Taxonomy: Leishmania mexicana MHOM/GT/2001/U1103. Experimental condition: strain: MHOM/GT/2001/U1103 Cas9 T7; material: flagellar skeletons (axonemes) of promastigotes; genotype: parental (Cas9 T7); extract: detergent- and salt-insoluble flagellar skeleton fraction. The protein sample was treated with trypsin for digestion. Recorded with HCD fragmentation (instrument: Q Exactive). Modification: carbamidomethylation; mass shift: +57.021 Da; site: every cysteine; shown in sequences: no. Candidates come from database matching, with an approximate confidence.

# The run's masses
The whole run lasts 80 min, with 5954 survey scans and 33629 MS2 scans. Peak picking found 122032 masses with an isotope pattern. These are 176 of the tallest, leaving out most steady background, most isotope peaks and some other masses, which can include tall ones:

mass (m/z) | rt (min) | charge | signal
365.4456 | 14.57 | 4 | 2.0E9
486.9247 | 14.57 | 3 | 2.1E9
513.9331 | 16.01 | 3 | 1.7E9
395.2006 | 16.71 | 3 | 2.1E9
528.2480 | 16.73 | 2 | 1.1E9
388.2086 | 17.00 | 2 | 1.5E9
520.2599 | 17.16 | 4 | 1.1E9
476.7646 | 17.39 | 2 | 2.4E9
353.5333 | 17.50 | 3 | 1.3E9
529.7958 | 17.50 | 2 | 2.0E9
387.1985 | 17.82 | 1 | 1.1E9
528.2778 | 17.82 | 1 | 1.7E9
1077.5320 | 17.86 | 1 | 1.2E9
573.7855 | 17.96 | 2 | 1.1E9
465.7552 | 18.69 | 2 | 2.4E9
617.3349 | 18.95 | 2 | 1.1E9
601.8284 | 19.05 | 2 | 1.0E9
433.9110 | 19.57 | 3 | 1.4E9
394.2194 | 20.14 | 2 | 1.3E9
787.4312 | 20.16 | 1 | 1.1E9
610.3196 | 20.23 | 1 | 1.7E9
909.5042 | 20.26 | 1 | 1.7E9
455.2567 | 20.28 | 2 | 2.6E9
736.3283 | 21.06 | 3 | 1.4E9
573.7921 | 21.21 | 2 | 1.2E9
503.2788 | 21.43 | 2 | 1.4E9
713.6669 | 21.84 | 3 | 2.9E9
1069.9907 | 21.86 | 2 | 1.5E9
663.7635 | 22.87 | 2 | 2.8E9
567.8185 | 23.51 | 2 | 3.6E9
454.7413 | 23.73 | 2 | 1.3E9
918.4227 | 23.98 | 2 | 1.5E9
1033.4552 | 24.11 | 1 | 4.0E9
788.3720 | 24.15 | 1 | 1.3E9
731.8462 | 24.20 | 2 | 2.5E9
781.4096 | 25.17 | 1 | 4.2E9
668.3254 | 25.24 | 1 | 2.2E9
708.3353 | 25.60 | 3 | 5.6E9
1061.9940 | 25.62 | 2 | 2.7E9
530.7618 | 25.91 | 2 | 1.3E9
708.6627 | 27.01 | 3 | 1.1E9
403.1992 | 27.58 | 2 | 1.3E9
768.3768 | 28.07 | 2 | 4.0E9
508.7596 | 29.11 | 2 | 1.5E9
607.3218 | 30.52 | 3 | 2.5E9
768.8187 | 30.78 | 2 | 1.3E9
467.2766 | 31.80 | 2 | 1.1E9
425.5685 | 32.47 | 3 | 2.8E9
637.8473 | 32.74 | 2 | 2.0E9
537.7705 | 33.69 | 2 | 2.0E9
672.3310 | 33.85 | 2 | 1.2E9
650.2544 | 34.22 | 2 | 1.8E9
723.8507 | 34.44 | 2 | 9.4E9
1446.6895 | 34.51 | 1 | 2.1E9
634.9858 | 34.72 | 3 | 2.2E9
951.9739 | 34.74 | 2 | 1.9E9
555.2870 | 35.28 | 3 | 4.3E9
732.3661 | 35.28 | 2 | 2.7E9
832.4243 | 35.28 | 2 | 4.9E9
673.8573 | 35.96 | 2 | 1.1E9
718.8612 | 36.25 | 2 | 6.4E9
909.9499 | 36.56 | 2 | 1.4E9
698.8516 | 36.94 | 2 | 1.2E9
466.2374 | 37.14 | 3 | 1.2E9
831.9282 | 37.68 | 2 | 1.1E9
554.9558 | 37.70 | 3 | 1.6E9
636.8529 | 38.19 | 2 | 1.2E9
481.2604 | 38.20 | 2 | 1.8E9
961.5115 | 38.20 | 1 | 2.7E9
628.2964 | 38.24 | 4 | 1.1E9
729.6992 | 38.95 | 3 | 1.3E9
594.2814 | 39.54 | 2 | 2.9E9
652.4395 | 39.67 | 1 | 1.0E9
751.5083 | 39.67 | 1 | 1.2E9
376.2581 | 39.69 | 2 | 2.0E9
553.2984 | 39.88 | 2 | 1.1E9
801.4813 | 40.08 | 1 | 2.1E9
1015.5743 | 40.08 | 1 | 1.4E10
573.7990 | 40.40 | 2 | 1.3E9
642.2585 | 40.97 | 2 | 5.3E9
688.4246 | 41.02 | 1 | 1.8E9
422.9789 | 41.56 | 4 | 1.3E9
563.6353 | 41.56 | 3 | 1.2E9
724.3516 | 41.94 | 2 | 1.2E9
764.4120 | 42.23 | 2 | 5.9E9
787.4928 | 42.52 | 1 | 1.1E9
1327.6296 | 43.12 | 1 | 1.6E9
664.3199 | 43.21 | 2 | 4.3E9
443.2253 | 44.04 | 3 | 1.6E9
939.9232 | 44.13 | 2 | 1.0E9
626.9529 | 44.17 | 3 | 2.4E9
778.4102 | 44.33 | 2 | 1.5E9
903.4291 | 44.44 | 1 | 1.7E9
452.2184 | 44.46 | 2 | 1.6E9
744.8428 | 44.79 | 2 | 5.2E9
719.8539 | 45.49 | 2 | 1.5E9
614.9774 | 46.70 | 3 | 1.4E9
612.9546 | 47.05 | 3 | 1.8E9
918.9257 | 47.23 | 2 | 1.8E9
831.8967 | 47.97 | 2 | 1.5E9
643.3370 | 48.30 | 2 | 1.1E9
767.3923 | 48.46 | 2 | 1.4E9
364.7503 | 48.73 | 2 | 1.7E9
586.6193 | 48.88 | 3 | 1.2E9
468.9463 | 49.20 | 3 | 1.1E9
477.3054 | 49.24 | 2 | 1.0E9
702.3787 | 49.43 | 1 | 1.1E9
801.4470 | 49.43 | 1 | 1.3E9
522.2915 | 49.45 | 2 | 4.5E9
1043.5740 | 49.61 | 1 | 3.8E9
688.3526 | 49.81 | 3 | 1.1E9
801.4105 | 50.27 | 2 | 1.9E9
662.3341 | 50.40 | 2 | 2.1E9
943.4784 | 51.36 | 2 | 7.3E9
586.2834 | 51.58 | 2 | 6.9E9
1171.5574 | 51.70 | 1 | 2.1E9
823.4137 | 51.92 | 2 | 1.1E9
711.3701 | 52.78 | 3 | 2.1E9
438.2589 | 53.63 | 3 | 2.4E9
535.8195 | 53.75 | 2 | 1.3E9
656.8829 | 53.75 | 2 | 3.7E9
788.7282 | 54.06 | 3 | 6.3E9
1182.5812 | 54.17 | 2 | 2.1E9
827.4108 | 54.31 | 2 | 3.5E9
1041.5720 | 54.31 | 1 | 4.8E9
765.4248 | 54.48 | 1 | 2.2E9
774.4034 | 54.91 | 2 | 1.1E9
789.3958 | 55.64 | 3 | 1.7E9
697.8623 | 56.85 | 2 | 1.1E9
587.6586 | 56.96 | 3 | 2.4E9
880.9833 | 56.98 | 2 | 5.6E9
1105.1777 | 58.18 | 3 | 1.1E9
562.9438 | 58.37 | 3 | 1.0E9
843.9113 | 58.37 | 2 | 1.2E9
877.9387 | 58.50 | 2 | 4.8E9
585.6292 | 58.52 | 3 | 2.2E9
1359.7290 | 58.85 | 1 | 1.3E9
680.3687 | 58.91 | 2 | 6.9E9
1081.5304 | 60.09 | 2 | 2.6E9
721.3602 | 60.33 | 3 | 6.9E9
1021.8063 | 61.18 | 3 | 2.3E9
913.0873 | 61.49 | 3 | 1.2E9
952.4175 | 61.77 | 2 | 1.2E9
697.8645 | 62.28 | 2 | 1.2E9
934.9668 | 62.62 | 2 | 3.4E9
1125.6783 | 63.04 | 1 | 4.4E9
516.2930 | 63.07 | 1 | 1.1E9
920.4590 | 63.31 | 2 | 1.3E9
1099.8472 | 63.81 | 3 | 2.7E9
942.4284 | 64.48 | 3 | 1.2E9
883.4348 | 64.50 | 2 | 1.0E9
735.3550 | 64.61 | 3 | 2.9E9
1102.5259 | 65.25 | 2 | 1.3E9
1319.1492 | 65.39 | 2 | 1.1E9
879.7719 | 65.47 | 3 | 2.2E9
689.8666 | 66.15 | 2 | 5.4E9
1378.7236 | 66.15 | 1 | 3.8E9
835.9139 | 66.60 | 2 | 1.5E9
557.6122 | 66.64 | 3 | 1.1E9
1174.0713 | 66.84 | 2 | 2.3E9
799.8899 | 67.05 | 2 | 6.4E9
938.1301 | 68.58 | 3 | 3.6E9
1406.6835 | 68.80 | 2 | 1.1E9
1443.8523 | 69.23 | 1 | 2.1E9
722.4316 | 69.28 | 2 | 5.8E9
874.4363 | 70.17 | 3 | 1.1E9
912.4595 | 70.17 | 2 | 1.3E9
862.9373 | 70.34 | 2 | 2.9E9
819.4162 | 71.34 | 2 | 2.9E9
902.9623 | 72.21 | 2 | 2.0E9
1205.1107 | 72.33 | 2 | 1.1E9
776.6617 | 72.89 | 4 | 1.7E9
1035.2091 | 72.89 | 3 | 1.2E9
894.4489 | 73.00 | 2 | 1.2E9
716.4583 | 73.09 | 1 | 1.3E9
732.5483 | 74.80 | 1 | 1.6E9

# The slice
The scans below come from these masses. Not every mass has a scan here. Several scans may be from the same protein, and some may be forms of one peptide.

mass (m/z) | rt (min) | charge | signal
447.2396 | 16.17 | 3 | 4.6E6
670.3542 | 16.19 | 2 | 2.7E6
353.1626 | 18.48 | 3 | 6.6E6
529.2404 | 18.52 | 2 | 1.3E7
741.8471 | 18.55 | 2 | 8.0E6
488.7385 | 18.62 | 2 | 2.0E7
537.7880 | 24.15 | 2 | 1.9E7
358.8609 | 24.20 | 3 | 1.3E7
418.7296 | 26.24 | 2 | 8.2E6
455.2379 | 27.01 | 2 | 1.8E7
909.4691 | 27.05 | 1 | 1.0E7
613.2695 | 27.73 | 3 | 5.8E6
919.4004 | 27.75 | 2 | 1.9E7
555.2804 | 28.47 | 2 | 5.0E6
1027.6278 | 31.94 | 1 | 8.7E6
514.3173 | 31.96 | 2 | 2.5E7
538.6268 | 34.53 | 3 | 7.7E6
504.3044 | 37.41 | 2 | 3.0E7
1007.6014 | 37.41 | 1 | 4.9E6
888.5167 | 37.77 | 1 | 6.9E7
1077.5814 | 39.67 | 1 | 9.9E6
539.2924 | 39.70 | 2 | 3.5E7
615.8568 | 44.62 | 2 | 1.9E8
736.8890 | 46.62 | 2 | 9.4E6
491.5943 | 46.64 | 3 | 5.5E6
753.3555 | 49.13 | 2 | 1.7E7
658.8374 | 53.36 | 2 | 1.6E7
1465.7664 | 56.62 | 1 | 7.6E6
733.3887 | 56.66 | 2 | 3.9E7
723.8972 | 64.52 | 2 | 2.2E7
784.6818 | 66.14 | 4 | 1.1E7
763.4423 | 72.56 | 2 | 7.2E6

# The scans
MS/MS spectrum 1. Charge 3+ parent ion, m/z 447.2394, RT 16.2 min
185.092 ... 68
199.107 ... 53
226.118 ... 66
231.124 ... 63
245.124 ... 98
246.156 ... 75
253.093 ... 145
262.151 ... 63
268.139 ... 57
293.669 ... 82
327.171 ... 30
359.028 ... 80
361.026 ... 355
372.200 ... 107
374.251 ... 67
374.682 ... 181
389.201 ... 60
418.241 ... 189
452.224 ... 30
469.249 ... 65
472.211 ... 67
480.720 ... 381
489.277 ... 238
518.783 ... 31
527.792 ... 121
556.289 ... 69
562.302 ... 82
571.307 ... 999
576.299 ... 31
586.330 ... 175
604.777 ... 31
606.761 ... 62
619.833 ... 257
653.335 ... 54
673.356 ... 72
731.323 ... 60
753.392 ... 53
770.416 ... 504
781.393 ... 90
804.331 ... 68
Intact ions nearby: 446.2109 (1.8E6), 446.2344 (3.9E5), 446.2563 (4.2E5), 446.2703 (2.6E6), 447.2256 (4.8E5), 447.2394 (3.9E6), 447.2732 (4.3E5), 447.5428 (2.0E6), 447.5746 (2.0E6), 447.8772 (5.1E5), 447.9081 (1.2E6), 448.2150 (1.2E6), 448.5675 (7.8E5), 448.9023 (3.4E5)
Marked peaks: 262.151 is y2 +SR, 418.241 is y4 +GV, 489.277 is y5 +A, 586.330 is y6 +P, 293.669 is y6²⁺, 673.356 is y7 +S, 770.416 is y8 +P, 527.792 is y10²⁺ +QR, 571.307 is y11²⁺ +S, 619.833 is y12²⁺ +P, 199.107 is b2 +TP, 245.124 is y2-NH3, 753.392 is y8-NH3, 518.783 is y10-H2O²⁺, 562.302 is y11-H2O²⁺, 185.092 is internal-PS, 226.118 is internal-PAG, 372.200 is internal-SQR, 469.249 is internal-PSQR, 653.335 is internal-PSQRPS
Suggested sequence: TPSQRPSPAGVSR
Probability: 0.99
Protein: Uncharacterized protein (LMXM_36_1680, E9ASU0)

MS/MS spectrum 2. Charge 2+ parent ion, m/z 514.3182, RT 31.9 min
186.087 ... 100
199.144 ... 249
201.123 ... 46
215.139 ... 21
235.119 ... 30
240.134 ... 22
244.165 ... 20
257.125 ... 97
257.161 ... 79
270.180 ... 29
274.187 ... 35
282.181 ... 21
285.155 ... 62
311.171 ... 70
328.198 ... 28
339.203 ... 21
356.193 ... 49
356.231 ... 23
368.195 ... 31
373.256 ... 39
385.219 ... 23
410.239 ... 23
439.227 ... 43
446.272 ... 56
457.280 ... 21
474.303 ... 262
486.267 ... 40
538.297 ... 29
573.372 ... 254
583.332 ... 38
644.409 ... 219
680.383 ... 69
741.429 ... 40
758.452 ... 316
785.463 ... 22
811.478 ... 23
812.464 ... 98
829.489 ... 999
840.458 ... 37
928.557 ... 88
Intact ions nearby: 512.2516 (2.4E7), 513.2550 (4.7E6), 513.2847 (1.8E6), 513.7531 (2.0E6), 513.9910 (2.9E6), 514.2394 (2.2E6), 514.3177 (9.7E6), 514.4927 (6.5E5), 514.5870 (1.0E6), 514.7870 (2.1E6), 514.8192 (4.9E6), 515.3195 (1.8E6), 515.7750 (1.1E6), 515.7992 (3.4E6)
Marked peaks: 274.187 is y2 +VR, 373.256 is y3 +V, 474.303 is y4 +T, 573.372 is y5 +V, 644.409 is y6 +A, 758.452 is y7 +N, 829.489 is y8 +A, 928.557 is y9 +V, 199.144 is b2 +VV, 270.180 is b3 +A, 257.161 is y2-NH3, 356.231 is y3-NH3, 457.280 is y4-NH3, 741.429 is y7-NH3, 811.478 is y8-H2O, 812.464 is y8-NH3, 186.087 is internal-AN, 201.123 is internal-VT, 257.125 is internal-ANA, 285.155 is internal-VAN, 356.193 is internal-VANA
Suggested sequence: VVANAVTVVR
Probability: 0.99
Protein: Archaic translocase outer mitochondrial membrane 46 kDa subunit (LMXM_28_0930, E9AZQ9)

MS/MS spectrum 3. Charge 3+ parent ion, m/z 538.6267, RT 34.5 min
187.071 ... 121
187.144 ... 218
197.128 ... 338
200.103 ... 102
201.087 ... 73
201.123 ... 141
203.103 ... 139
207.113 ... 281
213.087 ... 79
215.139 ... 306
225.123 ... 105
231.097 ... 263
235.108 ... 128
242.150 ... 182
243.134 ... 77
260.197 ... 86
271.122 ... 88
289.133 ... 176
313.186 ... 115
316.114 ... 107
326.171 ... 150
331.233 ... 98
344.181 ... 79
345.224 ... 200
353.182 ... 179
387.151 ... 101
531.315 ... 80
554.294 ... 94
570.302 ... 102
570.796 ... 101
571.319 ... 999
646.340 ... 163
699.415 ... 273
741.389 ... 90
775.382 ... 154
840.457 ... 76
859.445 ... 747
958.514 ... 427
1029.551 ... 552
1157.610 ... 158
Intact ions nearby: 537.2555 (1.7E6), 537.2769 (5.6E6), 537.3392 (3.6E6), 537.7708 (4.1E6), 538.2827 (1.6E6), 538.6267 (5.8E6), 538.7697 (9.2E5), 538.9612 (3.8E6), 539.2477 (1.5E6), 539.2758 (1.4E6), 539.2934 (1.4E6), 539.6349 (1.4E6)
Marked peaks: 345.224 is y3 +AVR, 571.319 is y5 +PE, 699.415 is y6 +K, 859.445 is y7 +C, 958.514 is y8 +V, 1029.551 is y9 +A, 1157.610 is y10 +Q, 215.139 is b2 +LT, 344.181 is b3 +E, 554.294 is y5-NH3, 570.302 is y10-H2O²⁺, 570.796 is y10-NH3²⁺, 197.128 is b2-H2O, 326.171 is b3-H2O, 187.144 is a2, 200.103 is internal-QA, 201.087 is internal-EA, 203.103 is internal-TE-CO, 213.087 is internal-TE-H2O, 225.123 is internal-EL-H2O, 231.097 is internal-TE, 242.150 is internal-LQ, 243.134 is internal-EL, 289.133 is internal-CK, 313.186 is internal-LQA
Suggested sequence: LTELQAVCKPEAVR
Probability: 0.99
Protein: Archaic translocase outer mitochondrial membrane 46 kDa subunit (LMXM_28_0930, E9AZQ9)
Likely co-fragmented peptide: ADLEDAEALK [z=2] - 187.071 is b2, 260.197 is y2, 331.233 is y3, 531.315 is y5, 646.340 is y6, 775.382 is y7

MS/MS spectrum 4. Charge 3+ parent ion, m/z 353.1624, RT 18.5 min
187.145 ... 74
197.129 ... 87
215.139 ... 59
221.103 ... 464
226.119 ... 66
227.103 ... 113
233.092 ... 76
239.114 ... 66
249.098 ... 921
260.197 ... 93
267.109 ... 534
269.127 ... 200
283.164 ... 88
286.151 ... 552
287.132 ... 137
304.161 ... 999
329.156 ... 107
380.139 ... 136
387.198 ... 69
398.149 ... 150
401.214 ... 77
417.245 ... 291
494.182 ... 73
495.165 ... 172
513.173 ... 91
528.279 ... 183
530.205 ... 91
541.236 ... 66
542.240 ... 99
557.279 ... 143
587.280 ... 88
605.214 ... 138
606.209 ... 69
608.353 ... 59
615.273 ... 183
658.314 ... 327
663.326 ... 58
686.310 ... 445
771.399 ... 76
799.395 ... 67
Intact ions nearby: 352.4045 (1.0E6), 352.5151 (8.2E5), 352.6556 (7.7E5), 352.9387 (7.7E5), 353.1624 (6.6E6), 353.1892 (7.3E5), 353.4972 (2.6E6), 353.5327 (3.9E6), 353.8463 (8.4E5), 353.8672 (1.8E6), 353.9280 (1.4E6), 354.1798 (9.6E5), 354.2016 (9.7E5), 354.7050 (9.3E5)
Marked peaks: 304.161 is y2 +ER, 417.245 is y3 +L, 267.109 is b2 +EH, 398.149 is b3 +M, 513.173 is b4 +D, 286.151 is y2-H2O, 287.132 is y2-NH3, 528.279 is y4-NH3, 249.098 is b2-H2O, 380.139 is b3-H2O, 495.165 is b4-H2O, 239.114 is a2
Suggested sequence: EHMDQLER
Probability: 0.99
Protein: Nucleolar complex protein 2 (LMXM_18_1610, E9ARU5)

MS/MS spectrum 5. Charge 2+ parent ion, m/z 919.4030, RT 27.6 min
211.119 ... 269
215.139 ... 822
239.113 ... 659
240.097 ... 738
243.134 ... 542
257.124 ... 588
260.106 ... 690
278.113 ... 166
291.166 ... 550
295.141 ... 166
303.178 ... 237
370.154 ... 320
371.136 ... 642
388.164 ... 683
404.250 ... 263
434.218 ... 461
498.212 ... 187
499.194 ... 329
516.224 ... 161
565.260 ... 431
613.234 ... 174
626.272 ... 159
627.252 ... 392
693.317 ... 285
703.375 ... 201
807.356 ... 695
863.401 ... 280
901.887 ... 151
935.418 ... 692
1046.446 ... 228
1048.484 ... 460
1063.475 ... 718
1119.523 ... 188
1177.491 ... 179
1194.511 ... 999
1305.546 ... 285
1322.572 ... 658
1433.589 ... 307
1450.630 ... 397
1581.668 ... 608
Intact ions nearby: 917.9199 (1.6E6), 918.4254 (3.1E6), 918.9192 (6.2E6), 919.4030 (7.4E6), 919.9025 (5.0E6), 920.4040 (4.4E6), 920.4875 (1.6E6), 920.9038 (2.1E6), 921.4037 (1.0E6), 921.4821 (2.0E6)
Marked peaks: 303.178 is y2 +QR, 434.218 is y3 +M, 565.260 is y4 +M, 693.317 is y5 +Q, 807.356 is y6 +N, 935.418 is y7 +Q, 1063.475 is y8 +Q, 1194.511 is y9 +M, 1322.572 is y10 +Q, 1450.630 is y11 +Q, 1581.668 is y12 +M, 257.124 is b2 +QQ, 388.164 is b3 +M, 516.224 is b4 +Q, 1046.446 is y8-NH3, 1177.491 is y9-NH3, 1305.546 is y10-NH3, 1433.589 is y11-NH3, 239.113 is b2-H2O, 240.097 is b2-NH3, 370.154 is b3-H2O, 371.136 is b3-NH3, 498.212 is b4-H2O, 499.194 is b4-NH3, 626.272 is b5-H2O, 627.252 is b5-NH3, 260.106 is internal-QM
Suggested sequence: QQMQQMQQNQMMQR
Probability: 0.99
Protein: Archaic translocase outer mitochondrial membrane 46 kDa subunit (LMXM_28_0930, E9AZQ9)
Likely co-fragmented peptide: EIVSCQAGQCGNQIGSK [z=2] - 243.134 is b2, 291.166 is y3, 404.250 is y4, 703.375 is y7, 863.401 is y8, 1048.484 is y10, 1119.523 is y11

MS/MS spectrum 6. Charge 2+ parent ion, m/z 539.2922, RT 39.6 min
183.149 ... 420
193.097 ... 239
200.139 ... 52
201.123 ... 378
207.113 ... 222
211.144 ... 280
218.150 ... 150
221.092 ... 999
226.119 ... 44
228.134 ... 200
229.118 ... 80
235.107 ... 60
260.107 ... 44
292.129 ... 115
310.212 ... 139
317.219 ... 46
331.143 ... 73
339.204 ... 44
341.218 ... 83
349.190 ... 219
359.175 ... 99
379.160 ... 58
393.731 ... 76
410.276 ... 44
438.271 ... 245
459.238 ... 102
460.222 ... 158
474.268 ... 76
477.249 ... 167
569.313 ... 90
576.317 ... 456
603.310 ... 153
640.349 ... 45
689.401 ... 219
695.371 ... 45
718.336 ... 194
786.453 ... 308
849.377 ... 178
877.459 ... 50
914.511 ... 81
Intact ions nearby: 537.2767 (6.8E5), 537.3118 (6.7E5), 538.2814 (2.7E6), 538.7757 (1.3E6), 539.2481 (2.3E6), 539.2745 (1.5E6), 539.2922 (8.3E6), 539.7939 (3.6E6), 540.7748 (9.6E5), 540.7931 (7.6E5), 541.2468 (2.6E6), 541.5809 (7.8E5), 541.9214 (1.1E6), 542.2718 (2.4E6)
Marked peaks: 218.150 is y2 +AK, 349.190 is y3 +M, 477.249 is y4 +Q, 576.317 is y5 +V, 689.401 is y6 +I, 786.453 is y7 +P, 393.731 is y7²⁺, 914.511 is y9 +GA, 221.092 is b2 +YG, 292.129 is b3 +A, 200.139 is y2-H2O, 201.123 is y2-NH3, 459.238 is y4-H2O, 460.222 is y4-NH3, 193.097 is a2, 183.149 is internal-PI-CO, 211.144 is internal-PI, 226.119 is internal-GAP, 228.134 is internal-VQ, 260.107 is internal-QM, 310.212 is internal-PIV, 331.143 is internal-QMA, 339.204 is internal-GAPI, 341.218 is internal-IVQ, 359.175 is internal-VQM, 438.271 is internal-PIVQ, 569.313 is internal-PIVQM, 640.349 is internal-PIVQMA
Suggested sequence: YGAPIVQMAK
Probability: 0.99
Protein: Archaic translocase outer mitochondrial membrane 46 kDa subunit (LMXM_28_0930, E9AZQ9)
Likely co-fragmented peptide: DLMDEAVER [z=2] - 229.118 is b2, 474.268 is y4, 603.310 is y5, 718.336 is y6, 849.377 is y7

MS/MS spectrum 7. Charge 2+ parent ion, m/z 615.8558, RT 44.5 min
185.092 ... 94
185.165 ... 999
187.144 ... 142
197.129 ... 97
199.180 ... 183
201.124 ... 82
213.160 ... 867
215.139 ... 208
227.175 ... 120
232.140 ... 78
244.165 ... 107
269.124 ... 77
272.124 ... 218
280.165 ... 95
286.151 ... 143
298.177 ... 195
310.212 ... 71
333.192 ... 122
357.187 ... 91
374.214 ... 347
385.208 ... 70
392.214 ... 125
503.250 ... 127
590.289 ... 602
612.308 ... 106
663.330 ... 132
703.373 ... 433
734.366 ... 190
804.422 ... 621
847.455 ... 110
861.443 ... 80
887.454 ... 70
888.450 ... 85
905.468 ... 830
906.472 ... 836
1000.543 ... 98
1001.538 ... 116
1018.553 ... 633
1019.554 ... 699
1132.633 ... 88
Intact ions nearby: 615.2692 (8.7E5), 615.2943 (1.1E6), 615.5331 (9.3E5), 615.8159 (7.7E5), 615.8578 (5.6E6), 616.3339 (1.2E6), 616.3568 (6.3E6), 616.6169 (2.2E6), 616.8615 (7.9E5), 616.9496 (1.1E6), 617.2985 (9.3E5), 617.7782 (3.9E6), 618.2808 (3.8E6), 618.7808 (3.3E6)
Marked peaks: 374.214 is y3 +AQR, 590.289 is y5 +SE, 703.373 is y6 +L, 804.422 is y7 +T, 905.468 is y8 +T, 1018.553 is y9 +L, 213.160 is b2 +VL, 286.151 is y2-NH3, 357.187 is y3-NH3, 887.454 is y8-H2O, 888.450 is y8-NH3, 1000.543 is y9-H2O, 185.165 is a2, 187.144 is internal-LT-CO, 197.129 is internal-LT-H2O, 199.180 is internal-LL-CO, 201.124 is internal-LS, 215.139 is internal-LT, 227.175 is internal-LL, 906.472 is y8 iso1, 1001.538 is y9-H2O iso1, 1019.554 is y9 iso1
Suggested sequence: VLLTTLSEAQR
Probability: 0.99
Protein: Archaic translocase outer mitochondrial membrane 46 kDa subunit (LMXM_28_0930, E9AZQ9)

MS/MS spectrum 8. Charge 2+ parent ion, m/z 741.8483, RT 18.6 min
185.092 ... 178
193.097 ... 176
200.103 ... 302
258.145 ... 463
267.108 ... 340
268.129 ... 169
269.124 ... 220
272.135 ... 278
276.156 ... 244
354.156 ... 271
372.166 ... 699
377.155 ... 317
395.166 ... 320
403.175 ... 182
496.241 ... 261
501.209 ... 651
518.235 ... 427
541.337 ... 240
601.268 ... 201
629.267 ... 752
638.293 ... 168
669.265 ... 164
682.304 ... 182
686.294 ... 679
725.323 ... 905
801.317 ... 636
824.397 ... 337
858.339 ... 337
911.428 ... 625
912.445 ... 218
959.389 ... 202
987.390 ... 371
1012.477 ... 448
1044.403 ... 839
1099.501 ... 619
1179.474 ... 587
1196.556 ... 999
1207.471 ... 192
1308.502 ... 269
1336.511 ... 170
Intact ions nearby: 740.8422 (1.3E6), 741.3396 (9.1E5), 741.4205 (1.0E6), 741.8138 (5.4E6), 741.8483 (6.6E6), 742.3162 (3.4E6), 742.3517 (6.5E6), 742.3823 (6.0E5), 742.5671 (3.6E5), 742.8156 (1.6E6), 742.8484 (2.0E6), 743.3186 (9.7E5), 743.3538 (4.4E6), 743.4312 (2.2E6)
Marked peaks: 638.293 is y5, 725.323 is y6 +S, 824.397 is y7 +V, 911.428 is y8 +S, 1012.477 is y9 +T, 1099.501 is y10 +S, 1196.556 is y11 +P, 200.103 is b3 +AGA, 269.124 is b4-H2O
Suggested sequence: AGASPSTSVSTTTCR
Probability: 0.99
Protein: Uncharacterized protein (LMXM_36_1680, E9ASU0)
Likely co-fragmented peptide: RDMPADDGEGYEK [z=2] - 272.135 is b2, 276.156 is y2, 403.175 is b3, 496.241 is y4, 682.304 is y6, 686.294 is b6, 801.317 is b7, 858.339 is b8, 987.390 is b9, 1044.403 is b10, 1207.471 is b11, 1336.511 is b12

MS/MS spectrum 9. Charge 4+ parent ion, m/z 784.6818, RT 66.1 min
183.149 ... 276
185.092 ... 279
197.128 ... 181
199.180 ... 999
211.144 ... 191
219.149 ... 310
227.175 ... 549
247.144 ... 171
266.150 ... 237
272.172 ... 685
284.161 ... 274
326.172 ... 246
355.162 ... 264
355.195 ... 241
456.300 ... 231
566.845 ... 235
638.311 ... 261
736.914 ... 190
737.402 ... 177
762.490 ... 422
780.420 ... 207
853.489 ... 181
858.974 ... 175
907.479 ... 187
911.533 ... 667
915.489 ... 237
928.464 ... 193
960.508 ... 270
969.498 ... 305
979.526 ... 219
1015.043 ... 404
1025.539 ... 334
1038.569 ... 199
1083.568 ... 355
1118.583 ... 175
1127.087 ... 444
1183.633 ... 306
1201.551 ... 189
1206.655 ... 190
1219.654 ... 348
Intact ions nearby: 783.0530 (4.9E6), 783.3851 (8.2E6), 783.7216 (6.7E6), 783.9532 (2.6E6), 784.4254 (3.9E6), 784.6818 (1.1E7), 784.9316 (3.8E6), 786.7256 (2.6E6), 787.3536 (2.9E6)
Marked peaks: 762.490 is y6, 566.845 is y9²⁺ +RVD, 736.914 is y13²⁺, 780.420 is y14²⁺ +S, 915.489 is y17²⁺ +NGV, 979.526 is y18²⁺ +Q, 1015.043 is y19²⁺ +A, 1083.568 is y20²⁺ +H, 1127.087 is y21²⁺ +S, 1183.633 is y22²⁺ +L, 907.479 is y26³⁺, 227.175 is b2 +IL, 1118.583 is y21-NH3²⁺, 199.180 is a2, 185.092 is internal-SP, 266.150 is internal-PSV-H2O, 284.161 is internal-PSV, 355.195 is internal-PSVA
Suggested sequence: ILTSPSVALSHAQNGVSPGADRVDLLFTIR at M+1
Probability: 0.90
Protein: Nucleolar complex protein 2 (LMXM_18_1610, E9ARU5)

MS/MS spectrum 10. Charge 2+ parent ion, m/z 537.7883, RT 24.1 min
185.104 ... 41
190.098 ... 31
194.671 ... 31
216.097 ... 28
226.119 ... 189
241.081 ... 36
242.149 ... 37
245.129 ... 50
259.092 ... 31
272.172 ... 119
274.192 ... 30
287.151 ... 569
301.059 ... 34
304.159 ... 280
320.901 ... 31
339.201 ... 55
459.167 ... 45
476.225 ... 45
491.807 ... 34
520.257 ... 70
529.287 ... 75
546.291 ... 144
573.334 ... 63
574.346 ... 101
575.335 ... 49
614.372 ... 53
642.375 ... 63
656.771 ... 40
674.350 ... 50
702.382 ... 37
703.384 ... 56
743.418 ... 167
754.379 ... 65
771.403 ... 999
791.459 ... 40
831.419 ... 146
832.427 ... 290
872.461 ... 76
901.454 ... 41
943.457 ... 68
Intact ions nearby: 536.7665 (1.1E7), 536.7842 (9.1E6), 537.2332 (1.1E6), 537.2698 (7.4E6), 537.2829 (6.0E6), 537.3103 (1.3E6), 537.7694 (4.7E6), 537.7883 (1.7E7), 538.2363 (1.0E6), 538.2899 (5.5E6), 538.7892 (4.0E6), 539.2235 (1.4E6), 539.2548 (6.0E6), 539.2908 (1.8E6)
Marked peaks: 304.159 is y2 +ER, 546.291 is y4 +LE, 674.350 is y5 +Q, 529.287 is b4, 642.375 is b5 +L, 771.403 is b6 +E, 287.151 is b2-NH3, 754.379 is b6-NH3, 743.418 is a6, 226.119 is internal-PQ, 241.081 is internal-EE-H2O, 242.149 is internal-QL, 259.092 is internal-EE, 339.201 is internal-PQL
Suggested sequence: FRPQLEER
Probability: 0.99
Protein: Archaic translocase outer mitochondrial membrane 46 kDa subunit (LMXM_28_0930, E9AZQ9)

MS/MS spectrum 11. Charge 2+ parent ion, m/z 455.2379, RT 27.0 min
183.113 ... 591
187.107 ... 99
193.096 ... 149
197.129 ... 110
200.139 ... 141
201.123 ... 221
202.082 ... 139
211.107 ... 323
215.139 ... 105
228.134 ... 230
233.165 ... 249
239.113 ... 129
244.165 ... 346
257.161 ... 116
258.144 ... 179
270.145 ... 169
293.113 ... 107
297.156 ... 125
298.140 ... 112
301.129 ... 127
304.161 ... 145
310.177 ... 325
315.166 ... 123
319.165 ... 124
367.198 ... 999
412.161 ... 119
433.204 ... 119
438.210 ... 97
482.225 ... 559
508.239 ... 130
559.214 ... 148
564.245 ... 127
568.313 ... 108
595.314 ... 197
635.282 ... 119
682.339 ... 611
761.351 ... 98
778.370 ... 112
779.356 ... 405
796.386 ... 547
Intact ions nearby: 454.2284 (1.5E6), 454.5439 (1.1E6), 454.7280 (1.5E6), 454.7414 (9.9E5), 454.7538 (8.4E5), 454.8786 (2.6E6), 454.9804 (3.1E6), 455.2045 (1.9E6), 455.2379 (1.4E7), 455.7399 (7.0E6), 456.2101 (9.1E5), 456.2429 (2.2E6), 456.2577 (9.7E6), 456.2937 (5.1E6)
Marked peaks: 310.177 is y2 +YK, 367.198 is y3 +G, 482.225 is y4 +D, 595.314 is y5 +L, 682.339 is y6 +S, 796.386 is y7 +N, 228.134 is b2 +LN, 315.166 is b3 +S, 778.370 is y7-H2O, 779.356 is y7-NH3, 211.107 is b2-NH3, 297.156 is b3-H2O, 298.140 is b3-NH3, 200.139 is a2, 183.113 is internal-SL-H2O, 201.123 is internal-SL, 202.082 is internal-NS
Suggested sequence: LNSLDGYK
Probability: 0.99
Protein: Archaic translocase outer mitochondrial membrane 46 kDa subunit (LMXM_28_0930, E9AZQ9)

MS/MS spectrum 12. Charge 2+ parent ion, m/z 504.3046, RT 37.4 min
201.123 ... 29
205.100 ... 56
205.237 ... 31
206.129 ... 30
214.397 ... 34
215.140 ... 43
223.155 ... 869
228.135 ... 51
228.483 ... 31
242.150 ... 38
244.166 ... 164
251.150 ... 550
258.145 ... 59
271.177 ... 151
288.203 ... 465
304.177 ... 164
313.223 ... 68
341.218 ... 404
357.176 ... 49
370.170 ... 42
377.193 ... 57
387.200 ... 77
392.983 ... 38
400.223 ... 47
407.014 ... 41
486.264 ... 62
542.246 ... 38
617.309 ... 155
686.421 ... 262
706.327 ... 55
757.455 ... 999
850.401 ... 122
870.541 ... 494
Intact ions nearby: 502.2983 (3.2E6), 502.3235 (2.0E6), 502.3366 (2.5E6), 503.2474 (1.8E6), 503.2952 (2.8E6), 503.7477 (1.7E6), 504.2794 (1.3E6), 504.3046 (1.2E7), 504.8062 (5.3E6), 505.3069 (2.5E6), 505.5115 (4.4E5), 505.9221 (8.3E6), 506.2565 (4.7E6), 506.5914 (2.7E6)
Marked peaks: 288.203 is y2 +IR, 686.421 is y6, 757.455 is y7 +A, 870.541 is y8 +L, 251.150 is b2 +HL, 271.177 is y2-NH3, 400.223 is y3-NH3, 304.177 is b3-H2O, 223.155 is a2, 228.135 is internal-AGV, 242.150 is internal-LAG, 341.218 is internal-LAGV
Suggested sequence: HLAGVIEIR
Probability: 0.98
Protein: Nucleolar complex protein 2 (LMXM_18_1610, E9ARU5)

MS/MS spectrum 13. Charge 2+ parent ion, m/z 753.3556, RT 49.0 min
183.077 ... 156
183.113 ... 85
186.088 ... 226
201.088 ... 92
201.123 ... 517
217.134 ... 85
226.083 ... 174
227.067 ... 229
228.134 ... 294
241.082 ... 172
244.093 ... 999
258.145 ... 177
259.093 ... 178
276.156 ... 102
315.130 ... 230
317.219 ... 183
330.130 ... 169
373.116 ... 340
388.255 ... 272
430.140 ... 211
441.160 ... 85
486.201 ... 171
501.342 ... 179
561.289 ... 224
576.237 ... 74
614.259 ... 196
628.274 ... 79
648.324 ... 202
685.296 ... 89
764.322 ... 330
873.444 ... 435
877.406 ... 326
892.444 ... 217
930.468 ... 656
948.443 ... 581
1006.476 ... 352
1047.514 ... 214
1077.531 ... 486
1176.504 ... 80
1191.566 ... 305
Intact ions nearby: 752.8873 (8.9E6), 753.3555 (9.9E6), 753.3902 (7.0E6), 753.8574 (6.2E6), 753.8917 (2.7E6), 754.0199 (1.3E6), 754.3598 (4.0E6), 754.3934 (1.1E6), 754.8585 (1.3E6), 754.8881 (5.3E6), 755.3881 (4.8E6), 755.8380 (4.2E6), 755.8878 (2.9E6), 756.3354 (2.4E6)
Marked peaks: 317.219 is y3 +AVK, 388.255 is y4 +A, 501.342 is y5 +L, 873.444 is y8 +PCD, 930.468 is y9 +G, 1077.531 is y10 +F, 1191.566 is y11 +N, 244.093 is b2 +DQ, 315.130 is b3 +A, 576.237 is b5 +NF, 226.083 is b2-H2O, 227.067 is b2-NH3, 186.088 is internal-AN, 373.116 is internal-PCD, 430.140 is internal-GPCD, 486.201 is internal-PCDL, 628.274 is internal-PCDLAA
Suggested sequence: DQANFGPCDLAAVK
Probability: 0.99
Protein: Nucleolar complex protein 2 (LMXM_18_1610, E9ARU5)
Likely co-fragmented peptide: EAEEVALAEEMER [z=2] - 201.088 is b2, 330.130 is b3, 764.322 is y6, 877.406 is y7, 948.443 is y8, 1047.514 is y9

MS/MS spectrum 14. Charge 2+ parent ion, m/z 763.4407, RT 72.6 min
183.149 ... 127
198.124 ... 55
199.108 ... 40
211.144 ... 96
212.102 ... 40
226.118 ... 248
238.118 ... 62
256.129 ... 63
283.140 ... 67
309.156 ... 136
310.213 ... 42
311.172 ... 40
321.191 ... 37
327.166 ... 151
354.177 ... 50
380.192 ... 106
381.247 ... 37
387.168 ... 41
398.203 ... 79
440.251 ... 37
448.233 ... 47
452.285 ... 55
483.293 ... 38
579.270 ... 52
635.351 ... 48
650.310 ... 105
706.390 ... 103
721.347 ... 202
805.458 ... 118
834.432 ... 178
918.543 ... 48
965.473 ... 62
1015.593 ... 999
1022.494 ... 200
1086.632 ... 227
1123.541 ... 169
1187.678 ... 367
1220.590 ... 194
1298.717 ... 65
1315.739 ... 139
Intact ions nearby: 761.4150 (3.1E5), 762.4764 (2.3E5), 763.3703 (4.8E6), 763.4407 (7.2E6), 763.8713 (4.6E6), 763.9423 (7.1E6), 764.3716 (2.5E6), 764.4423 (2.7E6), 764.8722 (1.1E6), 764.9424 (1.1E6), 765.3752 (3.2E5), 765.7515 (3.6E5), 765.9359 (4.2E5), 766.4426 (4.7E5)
Marked peaks: 635.351 is y5, 706.390 is y6 +A, 805.458 is y7 +V, 918.543 is y8 +I, 1015.593 is y9 +P, 1086.632 is y10 +A, 1187.678 is y11 +T, 1315.739 is y12 +Q, 211.144 is b2 +IP, 440.251 is b4 +QT, 1298.717 is y12-NH3, 321.191 is b3-H2O, 183.149 is a2, 198.124 is internal-PQ-CO, 226.118 is internal-PQ, 309.156 is internal-PQT-H2O, 310.213 is internal-PIV, 327.166 is internal-PQT, 381.247 is internal-APIV, 398.203 is internal-PQTA, 452.285 is internal-PIVAA
Suggested sequence: IPQTAPIVAALFER
Probability: 0.99
Protein: Archaic translocase outer mitochondrial membrane 46 kDa subunit (LMXM_28_0930, E9AZQ9)
Likely co-fragmented peptide: GTFPTGMLAAMAAMR [z=2] - 448.233 is y4, 650.310 is y6, 721.347 is y7, 834.432 is y8, 965.473 is y9, 1022.494 is y10, 1123.541 is y11, 1220.590 is b13

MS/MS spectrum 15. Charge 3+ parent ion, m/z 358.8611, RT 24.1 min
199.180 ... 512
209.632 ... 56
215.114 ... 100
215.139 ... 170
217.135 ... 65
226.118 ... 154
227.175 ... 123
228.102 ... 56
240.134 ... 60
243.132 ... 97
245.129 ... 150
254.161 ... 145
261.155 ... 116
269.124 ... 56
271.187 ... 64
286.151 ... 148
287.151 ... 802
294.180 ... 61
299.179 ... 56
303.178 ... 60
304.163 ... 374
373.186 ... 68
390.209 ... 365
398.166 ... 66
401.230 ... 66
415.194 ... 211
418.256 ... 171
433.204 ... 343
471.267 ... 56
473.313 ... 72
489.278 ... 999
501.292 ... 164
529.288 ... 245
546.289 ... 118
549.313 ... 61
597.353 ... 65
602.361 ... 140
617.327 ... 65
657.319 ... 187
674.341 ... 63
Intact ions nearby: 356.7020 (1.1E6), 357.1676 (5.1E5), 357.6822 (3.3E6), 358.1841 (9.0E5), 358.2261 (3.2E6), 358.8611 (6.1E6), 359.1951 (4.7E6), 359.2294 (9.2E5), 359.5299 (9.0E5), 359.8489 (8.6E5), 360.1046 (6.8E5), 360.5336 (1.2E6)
Same neutral mass as scan 10, at another charge and at about the same time. Shared peaks include that scan's b4, y2, y4 and y5.
Marked peaks: 304.163 is y2 +ER, 433.204 is y3 +E, 546.289 is y4 +L, 674.341 is y5 +Q, 401.230 is b3 +FRP, 529.288 is b4 +Q, 286.151 is y2-H2O, 415.194 is y3-H2O, 657.319 is y5-NH3, 287.151 is b2-NH3, 501.292 is a4
Suggested sequence: FRPQLEER
Probability: 0.99
Protein: Archaic translocase outer mitochondrial membrane 46 kDa subunit (LMXM_28_0930, E9AZQ9)

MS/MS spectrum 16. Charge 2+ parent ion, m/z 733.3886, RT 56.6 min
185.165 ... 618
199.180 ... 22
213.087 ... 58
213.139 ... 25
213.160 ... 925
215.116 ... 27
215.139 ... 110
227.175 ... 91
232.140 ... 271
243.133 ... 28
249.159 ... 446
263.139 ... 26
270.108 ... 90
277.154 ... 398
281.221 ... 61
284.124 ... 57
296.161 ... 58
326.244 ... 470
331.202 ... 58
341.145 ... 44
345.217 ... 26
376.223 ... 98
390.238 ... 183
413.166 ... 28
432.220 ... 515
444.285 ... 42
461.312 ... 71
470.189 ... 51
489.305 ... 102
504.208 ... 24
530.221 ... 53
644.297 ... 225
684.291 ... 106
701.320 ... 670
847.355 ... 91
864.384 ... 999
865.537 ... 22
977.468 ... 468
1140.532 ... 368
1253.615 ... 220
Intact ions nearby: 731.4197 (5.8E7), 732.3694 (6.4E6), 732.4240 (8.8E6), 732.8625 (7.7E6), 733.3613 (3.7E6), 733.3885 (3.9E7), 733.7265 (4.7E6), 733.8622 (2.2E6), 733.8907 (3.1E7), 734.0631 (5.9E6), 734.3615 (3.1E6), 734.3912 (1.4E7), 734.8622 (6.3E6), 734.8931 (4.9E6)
Marked peaks: 232.140 is y2 +GR, 432.220 is y4 +AE, 644.297 is y6 +PD, 701.320 is y7 +G, 864.384 is y8 +Y, 977.468 is y9 +I, 1140.532 is y10 +Y, 1253.615 is y11 +L, 213.160 is b2 +VI, 326.244 is b3 +L, 489.305 is b4 +Y, 215.116 is y2-NH3, 530.221 is y5-NH3, 684.291 is y7-NH3, 847.355 is y8-NH3, 185.165 is a2, 461.312 is a4, 199.180 is internal-IL-CO, 213.087 is internal-PD, 227.175 is internal-IL, 249.159 is internal-LY-CO, 270.108 is internal-GPD, 277.154 is internal-LY, 284.124 is internal-PDA, 341.145 is internal-GPDA, 390.238 is internal-ILY, 413.166 is internal-PDAE, 470.189 is internal-PDAEG
Suggested sequence: VILYIYGPDAEGR
Probability: 0.99
Protein: Archaic translocase outer mitochondrial membrane 46 kDa subunit (LMXM_28_0930, E9AZQ9)

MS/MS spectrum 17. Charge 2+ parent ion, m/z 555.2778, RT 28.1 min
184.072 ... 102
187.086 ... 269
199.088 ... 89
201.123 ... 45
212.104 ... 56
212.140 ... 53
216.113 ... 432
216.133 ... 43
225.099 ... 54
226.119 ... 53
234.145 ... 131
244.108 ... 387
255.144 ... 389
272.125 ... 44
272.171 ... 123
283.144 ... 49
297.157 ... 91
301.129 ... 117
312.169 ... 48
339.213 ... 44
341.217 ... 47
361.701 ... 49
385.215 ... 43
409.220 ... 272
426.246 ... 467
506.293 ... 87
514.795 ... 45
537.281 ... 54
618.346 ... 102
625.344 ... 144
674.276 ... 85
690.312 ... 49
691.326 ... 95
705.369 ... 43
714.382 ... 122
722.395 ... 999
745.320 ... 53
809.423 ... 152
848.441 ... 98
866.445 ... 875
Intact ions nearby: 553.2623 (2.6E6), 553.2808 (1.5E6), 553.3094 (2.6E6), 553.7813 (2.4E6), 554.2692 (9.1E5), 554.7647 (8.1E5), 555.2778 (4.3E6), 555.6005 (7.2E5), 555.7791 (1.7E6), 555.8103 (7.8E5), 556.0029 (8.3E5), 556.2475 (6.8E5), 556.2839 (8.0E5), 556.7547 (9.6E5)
Marked peaks: 272.171 is y2 +PR, 426.246 is y4 +PG, 625.344 is y6 +AQ, 722.395 is y7 +P, 361.701 is y7²⁺, 809.423 is y8 +S, 866.445 is y9 +G, 244.108 is b2 +GW, 301.129 is b3 +G, 255.144 is y2-NH3, 312.169 is y3-NH3, 409.220 is y4-NH3, 537.281 is y5-NH3, 705.369 is y7-NH3, 848.441 is y9-H2O, 216.113 is a2, 226.119 is internal-QP, 297.157 is internal-PAQ
Suggested sequence: GWGSPAQPGPR
Probability: 0.99
Protein: Uncharacterized protein (LMXM_36_1680, E9ASU0)

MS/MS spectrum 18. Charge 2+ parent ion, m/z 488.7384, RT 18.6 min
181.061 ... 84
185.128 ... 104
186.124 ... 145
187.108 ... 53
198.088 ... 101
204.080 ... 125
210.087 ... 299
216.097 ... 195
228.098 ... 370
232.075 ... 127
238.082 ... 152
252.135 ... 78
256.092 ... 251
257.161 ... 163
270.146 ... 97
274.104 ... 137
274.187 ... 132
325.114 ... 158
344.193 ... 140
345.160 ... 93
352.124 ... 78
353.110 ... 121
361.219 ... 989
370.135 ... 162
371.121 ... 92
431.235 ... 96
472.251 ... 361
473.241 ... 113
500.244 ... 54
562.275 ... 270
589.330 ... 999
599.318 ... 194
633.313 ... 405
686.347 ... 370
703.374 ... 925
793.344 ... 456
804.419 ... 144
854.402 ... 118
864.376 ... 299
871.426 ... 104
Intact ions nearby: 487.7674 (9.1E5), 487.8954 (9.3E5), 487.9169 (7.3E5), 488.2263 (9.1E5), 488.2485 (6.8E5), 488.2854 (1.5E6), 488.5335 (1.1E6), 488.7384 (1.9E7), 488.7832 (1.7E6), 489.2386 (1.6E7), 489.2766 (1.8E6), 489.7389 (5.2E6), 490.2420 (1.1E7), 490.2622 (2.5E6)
Marked peaks: 274.187 is y2 +VR, 361.219 is y3 +S, 589.330 is y5 +VE, 703.374 is y6 +N, 804.419 is y7 +T, 274.104 is b3 +DGT, 257.161 is y2-NH3, 344.193 is y3-NH3, 472.251 is y4-H2O, 686.347 is y6-NH3, 256.092 is b3-H2O, 370.135 is b4-H2O, 371.121 is b4-NH3, 187.108 is internal-SV, 198.088 is internal-TN-H2O, 216.097 is internal-TN
Suggested sequence: DGTNVESVR
Probability: 0.99
Protein: Archaic translocase outer mitochondrial membrane 46 kDa subunit (LMXM_28_0930, E9AZQ9)
Likely co-fragmented peptide: LACAMQQR [z=2] - 185.128 is b2, 345.160 is b3, 431.235 is y3, 562.275 is y4, 633.313 is y5, 793.344 is y6, 864.376 is y7

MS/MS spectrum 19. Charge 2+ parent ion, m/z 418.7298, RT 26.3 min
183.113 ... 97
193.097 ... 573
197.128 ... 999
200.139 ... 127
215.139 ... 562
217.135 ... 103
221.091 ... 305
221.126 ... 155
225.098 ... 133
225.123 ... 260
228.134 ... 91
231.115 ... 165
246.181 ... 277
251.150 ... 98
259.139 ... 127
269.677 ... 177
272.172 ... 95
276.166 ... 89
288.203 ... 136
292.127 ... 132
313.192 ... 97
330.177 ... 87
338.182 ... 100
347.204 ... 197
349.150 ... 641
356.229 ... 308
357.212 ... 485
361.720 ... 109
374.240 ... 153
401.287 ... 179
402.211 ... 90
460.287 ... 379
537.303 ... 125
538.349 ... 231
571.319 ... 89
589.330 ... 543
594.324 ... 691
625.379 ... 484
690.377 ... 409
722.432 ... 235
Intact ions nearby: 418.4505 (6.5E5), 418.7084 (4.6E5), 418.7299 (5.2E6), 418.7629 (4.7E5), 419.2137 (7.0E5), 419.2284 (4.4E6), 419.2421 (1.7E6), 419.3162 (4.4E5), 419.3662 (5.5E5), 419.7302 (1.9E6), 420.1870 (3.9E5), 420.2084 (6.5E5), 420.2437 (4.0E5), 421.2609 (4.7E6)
Marked peaks: 246.181 is y2 +VK, 374.240 is y3 +Q, 537.303 is y4 +Y, 594.324 is y5 +G, 356.229 is y3-H2O, 357.212 is y3-NH3, 690.377 is y6-NH3, 225.123 is b2-H2O, 215.139 is a2, 349.150 is internal-GYQ
Suggested sequence: ELGYQVK
Probability: 0.98
Protein: Nucleolar complex protein 2 (LMXM_18_1610, E9ARU5)

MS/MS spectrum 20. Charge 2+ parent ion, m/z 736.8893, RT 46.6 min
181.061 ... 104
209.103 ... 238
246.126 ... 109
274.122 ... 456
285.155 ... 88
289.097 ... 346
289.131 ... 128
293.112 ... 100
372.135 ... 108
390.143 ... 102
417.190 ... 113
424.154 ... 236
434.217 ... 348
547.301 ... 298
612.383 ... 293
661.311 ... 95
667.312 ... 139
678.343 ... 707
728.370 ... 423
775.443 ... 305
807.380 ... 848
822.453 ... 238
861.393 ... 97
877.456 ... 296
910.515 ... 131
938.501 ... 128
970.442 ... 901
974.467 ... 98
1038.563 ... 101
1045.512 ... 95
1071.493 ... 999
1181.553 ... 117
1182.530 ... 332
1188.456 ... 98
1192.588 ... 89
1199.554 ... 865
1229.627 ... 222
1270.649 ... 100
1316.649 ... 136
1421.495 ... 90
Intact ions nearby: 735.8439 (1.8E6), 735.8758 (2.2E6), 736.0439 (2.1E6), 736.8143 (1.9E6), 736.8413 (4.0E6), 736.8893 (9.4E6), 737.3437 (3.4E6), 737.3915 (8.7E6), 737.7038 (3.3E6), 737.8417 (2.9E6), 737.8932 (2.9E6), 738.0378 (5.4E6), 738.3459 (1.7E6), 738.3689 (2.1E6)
Marked peaks: 861.393 is y6, 974.467 is y7 +L, 1045.512 is y8 +A, 1229.627 is y10 +AL, 1316.649 is y11 +S, 612.383 is b6, 775.443 is b7 +Y, 938.501 is b8 +Y, 289.131 is y2-NH3, 910.515 is a8, 728.370 is prec-NH3²⁺
Suggested sequence: RSALALYYQTMR
Probability: 0.95
Protein: Nucleolar complex protein 2 (LMXM_18_1610, E9ARU5)

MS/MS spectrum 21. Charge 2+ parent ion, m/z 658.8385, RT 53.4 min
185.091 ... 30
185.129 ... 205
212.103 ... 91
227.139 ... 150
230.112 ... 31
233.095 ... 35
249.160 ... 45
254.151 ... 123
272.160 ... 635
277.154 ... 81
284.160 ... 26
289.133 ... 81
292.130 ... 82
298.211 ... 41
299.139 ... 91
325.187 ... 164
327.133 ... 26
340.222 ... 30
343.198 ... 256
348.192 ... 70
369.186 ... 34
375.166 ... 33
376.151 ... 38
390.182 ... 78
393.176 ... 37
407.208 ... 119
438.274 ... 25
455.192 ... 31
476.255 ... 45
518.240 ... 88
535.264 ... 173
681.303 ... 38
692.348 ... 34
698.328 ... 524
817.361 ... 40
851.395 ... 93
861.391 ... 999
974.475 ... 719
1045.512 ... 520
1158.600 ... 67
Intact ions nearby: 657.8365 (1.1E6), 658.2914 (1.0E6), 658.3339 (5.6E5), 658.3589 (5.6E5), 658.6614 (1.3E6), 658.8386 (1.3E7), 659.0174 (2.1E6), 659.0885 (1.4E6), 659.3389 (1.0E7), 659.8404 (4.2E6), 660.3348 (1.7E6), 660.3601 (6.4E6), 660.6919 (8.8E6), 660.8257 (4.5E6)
Compared with scan 20, this peptide measures about 156.10 Da lighter. Shared peaks include scan 20's y6, y7 and y8.
Marked peaks: 407.208 is y3 +TMR, 535.264 is y4 +Q, 698.328 is y5 +Y, 861.391 is y6 +Y, 974.475 is y7 +L, 1045.512 is y8 +A, 1158.600 is y9 +L, 272.160 is b3 +SAL, 343.198 is b4 +A, 289.133 is y2-NH3, 390.182 is y3-NH3, 518.240 is y4-NH3, 681.303 is y5-NH3, 254.151 is b3-H2O, 325.187 is b4-H2O, 438.274 is b5-H2O, 185.129 is internal-AL, 212.103 is internal-QT-H2O, 230.112 is internal-QT, 233.095 is internal-TM, 249.160 is internal-LY-CO, 277.154 is internal-LY, 292.130 is internal-YQ, 298.211 is internal-LAL, 299.139 is internal-YY-CO, 327.133 is internal-YY, 348.192 is internal-ALY, 375.166 is internal-YQT-H2O, 393.176 is internal-YQT, 455.192 is internal-YYQ
Suggested sequence: SALALYYQTMR
Probability: 0.99
Protein: Nucleolar complex protein 2 (LMXM_18_1610, E9ARU5)

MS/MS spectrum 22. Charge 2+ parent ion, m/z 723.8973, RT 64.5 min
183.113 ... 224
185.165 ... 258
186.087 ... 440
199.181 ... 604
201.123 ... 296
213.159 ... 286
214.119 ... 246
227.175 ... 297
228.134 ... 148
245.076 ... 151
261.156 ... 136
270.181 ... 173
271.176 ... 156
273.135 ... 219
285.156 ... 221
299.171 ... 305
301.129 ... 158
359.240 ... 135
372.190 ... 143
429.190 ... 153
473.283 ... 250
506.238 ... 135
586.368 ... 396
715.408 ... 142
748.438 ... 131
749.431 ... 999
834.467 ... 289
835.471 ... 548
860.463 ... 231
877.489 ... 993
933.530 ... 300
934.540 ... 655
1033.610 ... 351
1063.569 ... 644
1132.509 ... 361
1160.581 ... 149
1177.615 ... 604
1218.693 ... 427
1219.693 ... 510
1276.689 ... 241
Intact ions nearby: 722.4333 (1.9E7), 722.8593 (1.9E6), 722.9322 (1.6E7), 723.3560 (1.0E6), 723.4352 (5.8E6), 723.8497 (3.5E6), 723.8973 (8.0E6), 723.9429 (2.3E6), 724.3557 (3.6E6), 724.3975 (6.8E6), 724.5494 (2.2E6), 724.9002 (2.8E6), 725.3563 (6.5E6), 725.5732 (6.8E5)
Marked peaks: 359.240 is y3 +ALR, 473.283 is y4 +N, 586.368 is y5 +L, 749.431 is y6 +Y, 877.489 is y7 +Q, 1063.569 is y8 +W, 1177.615 is y9 +N, 1276.689 is y10 +V, 270.181 is b3 +AVV, 271.176 is y2-NH3, 860.463 is y7-NH3, 1160.581 is y9-NH3, 299.171 is internal-LNA, 429.190 is internal-NWQ
Suggested sequence: AVVNWQYLNALR
Probability: 0.99
Protein: Nucleolar complex protein 2 (LMXM_18_1610, E9ARU5)

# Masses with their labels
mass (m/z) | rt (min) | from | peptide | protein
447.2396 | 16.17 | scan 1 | TPSQRPSPAGVSR | Uncharacterized protein (E9ASU0)
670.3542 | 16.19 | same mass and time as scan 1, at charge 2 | TPSQRPSPAGVSR | Uncharacterized protein (E9ASU0)
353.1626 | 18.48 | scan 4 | EHMDQLER | Nucleolar complex protein 2 (E9ARU5)
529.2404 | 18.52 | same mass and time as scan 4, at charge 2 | EHMDQLER | Nucleolar complex protein 2 (E9ARU5)
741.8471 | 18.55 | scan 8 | AGASPSTSVSTTTCR | Uncharacterized protein (E9ASU0)
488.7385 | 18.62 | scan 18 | DGTNVESVR | Archaic translocase outer mitochondrial membrane 46 kDa subunit (E9AZQ9)
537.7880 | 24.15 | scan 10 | FRPQLEER | Archaic translocase outer mitochondrial membrane 46 kDa subunit (E9AZQ9)
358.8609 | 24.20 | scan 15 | FRPQLEER | Archaic translocase outer mitochondrial membrane 46 kDa subunit (E9AZQ9)
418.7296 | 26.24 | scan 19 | ELGYQVK | Nucleolar complex protein 2 (E9ARU5)
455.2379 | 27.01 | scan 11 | LNSLDGYK | Archaic translocase outer mitochondrial membrane 46 kDa subunit (E9AZQ9)
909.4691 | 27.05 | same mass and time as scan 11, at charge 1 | LNSLDGYK | Archaic translocase outer mitochondrial membrane 46 kDa subunit (E9AZQ9)
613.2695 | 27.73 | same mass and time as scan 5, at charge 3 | QQMQQMQQNQMMQR | Archaic translocase outer mitochondrial membrane 46 kDa subunit (E9AZQ9)
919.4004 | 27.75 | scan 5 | QQMQQMQQNQMMQR | Archaic translocase outer mitochondrial membrane 46 kDa subunit (E9AZQ9)
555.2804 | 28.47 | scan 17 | GWGSPAQPGPR | Uncharacterized protein (E9ASU0)
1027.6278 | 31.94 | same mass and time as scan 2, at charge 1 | VVANAVTVVR | Archaic translocase outer mitochondrial membrane 46 kDa subunit (E9AZQ9)
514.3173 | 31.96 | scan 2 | VVANAVTVVR | Archaic translocase outer mitochondrial membrane 46 kDa subunit (E9AZQ9)
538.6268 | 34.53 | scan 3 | LTELQAVCKPEAVR | Archaic translocase outer mitochondrial membrane 46 kDa subunit (E9AZQ9)
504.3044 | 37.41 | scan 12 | HLAGVIEIR | Nucleolar complex protein 2 (E9ARU5)
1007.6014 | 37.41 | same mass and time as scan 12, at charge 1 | HLAGVIEIR | Nucleolar complex protein 2 (E9ARU5)
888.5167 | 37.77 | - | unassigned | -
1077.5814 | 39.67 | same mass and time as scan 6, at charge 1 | YGAPIVQMAK | Archaic translocase outer mitochondrial membrane 46 kDa subunit (E9AZQ9)
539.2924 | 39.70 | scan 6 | YGAPIVQMAK | Archaic translocase outer mitochondrial membrane 46 kDa subunit (E9AZQ9)
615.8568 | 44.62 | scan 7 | VLLTTLSEAQR | Archaic translocase outer mitochondrial membrane 46 kDa subunit (E9AZQ9)
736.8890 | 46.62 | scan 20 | RSALALYYQTMR | Nucleolar complex protein 2 (E9ARU5)
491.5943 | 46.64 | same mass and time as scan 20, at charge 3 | RSALALYYQTMR | Nucleolar complex protein 2 (E9ARU5)
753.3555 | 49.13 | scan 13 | DQANFGPCDLAAVK | Nucleolar complex protein 2 (E9ARU5)
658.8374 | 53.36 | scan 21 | SALALYYQTMR | Nucleolar complex protein 2 (E9ARU5)
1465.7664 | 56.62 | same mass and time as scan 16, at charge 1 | VILYIYGPDAEGR | Archaic translocase outer mitochondrial membrane 46 kDa subunit (E9AZQ9)
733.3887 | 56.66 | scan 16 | VILYIYGPDAEGR | Archaic translocase outer mitochondrial membrane 46 kDa subunit (E9AZQ9)
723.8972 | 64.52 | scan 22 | AVVNWQYLNALR | Nucleolar complex protein 2 (E9ARU5)
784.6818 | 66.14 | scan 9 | ILTSPSVALSHAQNGVSPGADRVDLLFTIR at M+1 | Nucleolar complex protein 2 (E9ARU5)
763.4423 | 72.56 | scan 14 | IPQTAPIVAALFER | Archaic translocase outer mitochondrial membrane 46 kDa subunit (E9AZQ9)

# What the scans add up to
- Scans 1, 8 and 17: 3 peptides of Uncharacterized protein (LMXM_36_1680, E9ASU0). These scans cover residues 272-282, 524-536 and 714-728 of its 782 residues.
- Scans 2, 3, 5, 6, 7, 10, 11, 14, 15, 16 and 18: 10 peptides of Archaic translocase outer mitochondrial membrane 46 kDa subunit (LMXM_28_0930, E9AZQ9). These scans cover residues 60-73, 85-94, 98-106, 111-123, 126-144, 251-260, 353-374 and 384-397 of its 411 residues.
- Scans 4, 9, 12, 13, 19, 20, 21 and 22: 8 peptides of Nucleolar complex protein 2 (LMXM_18_1610, E9ARU5). These scans cover residues 17-25, 56-63, 168-174, 381-392, 462-491, 573-586 and 596-607 of its 654 residues.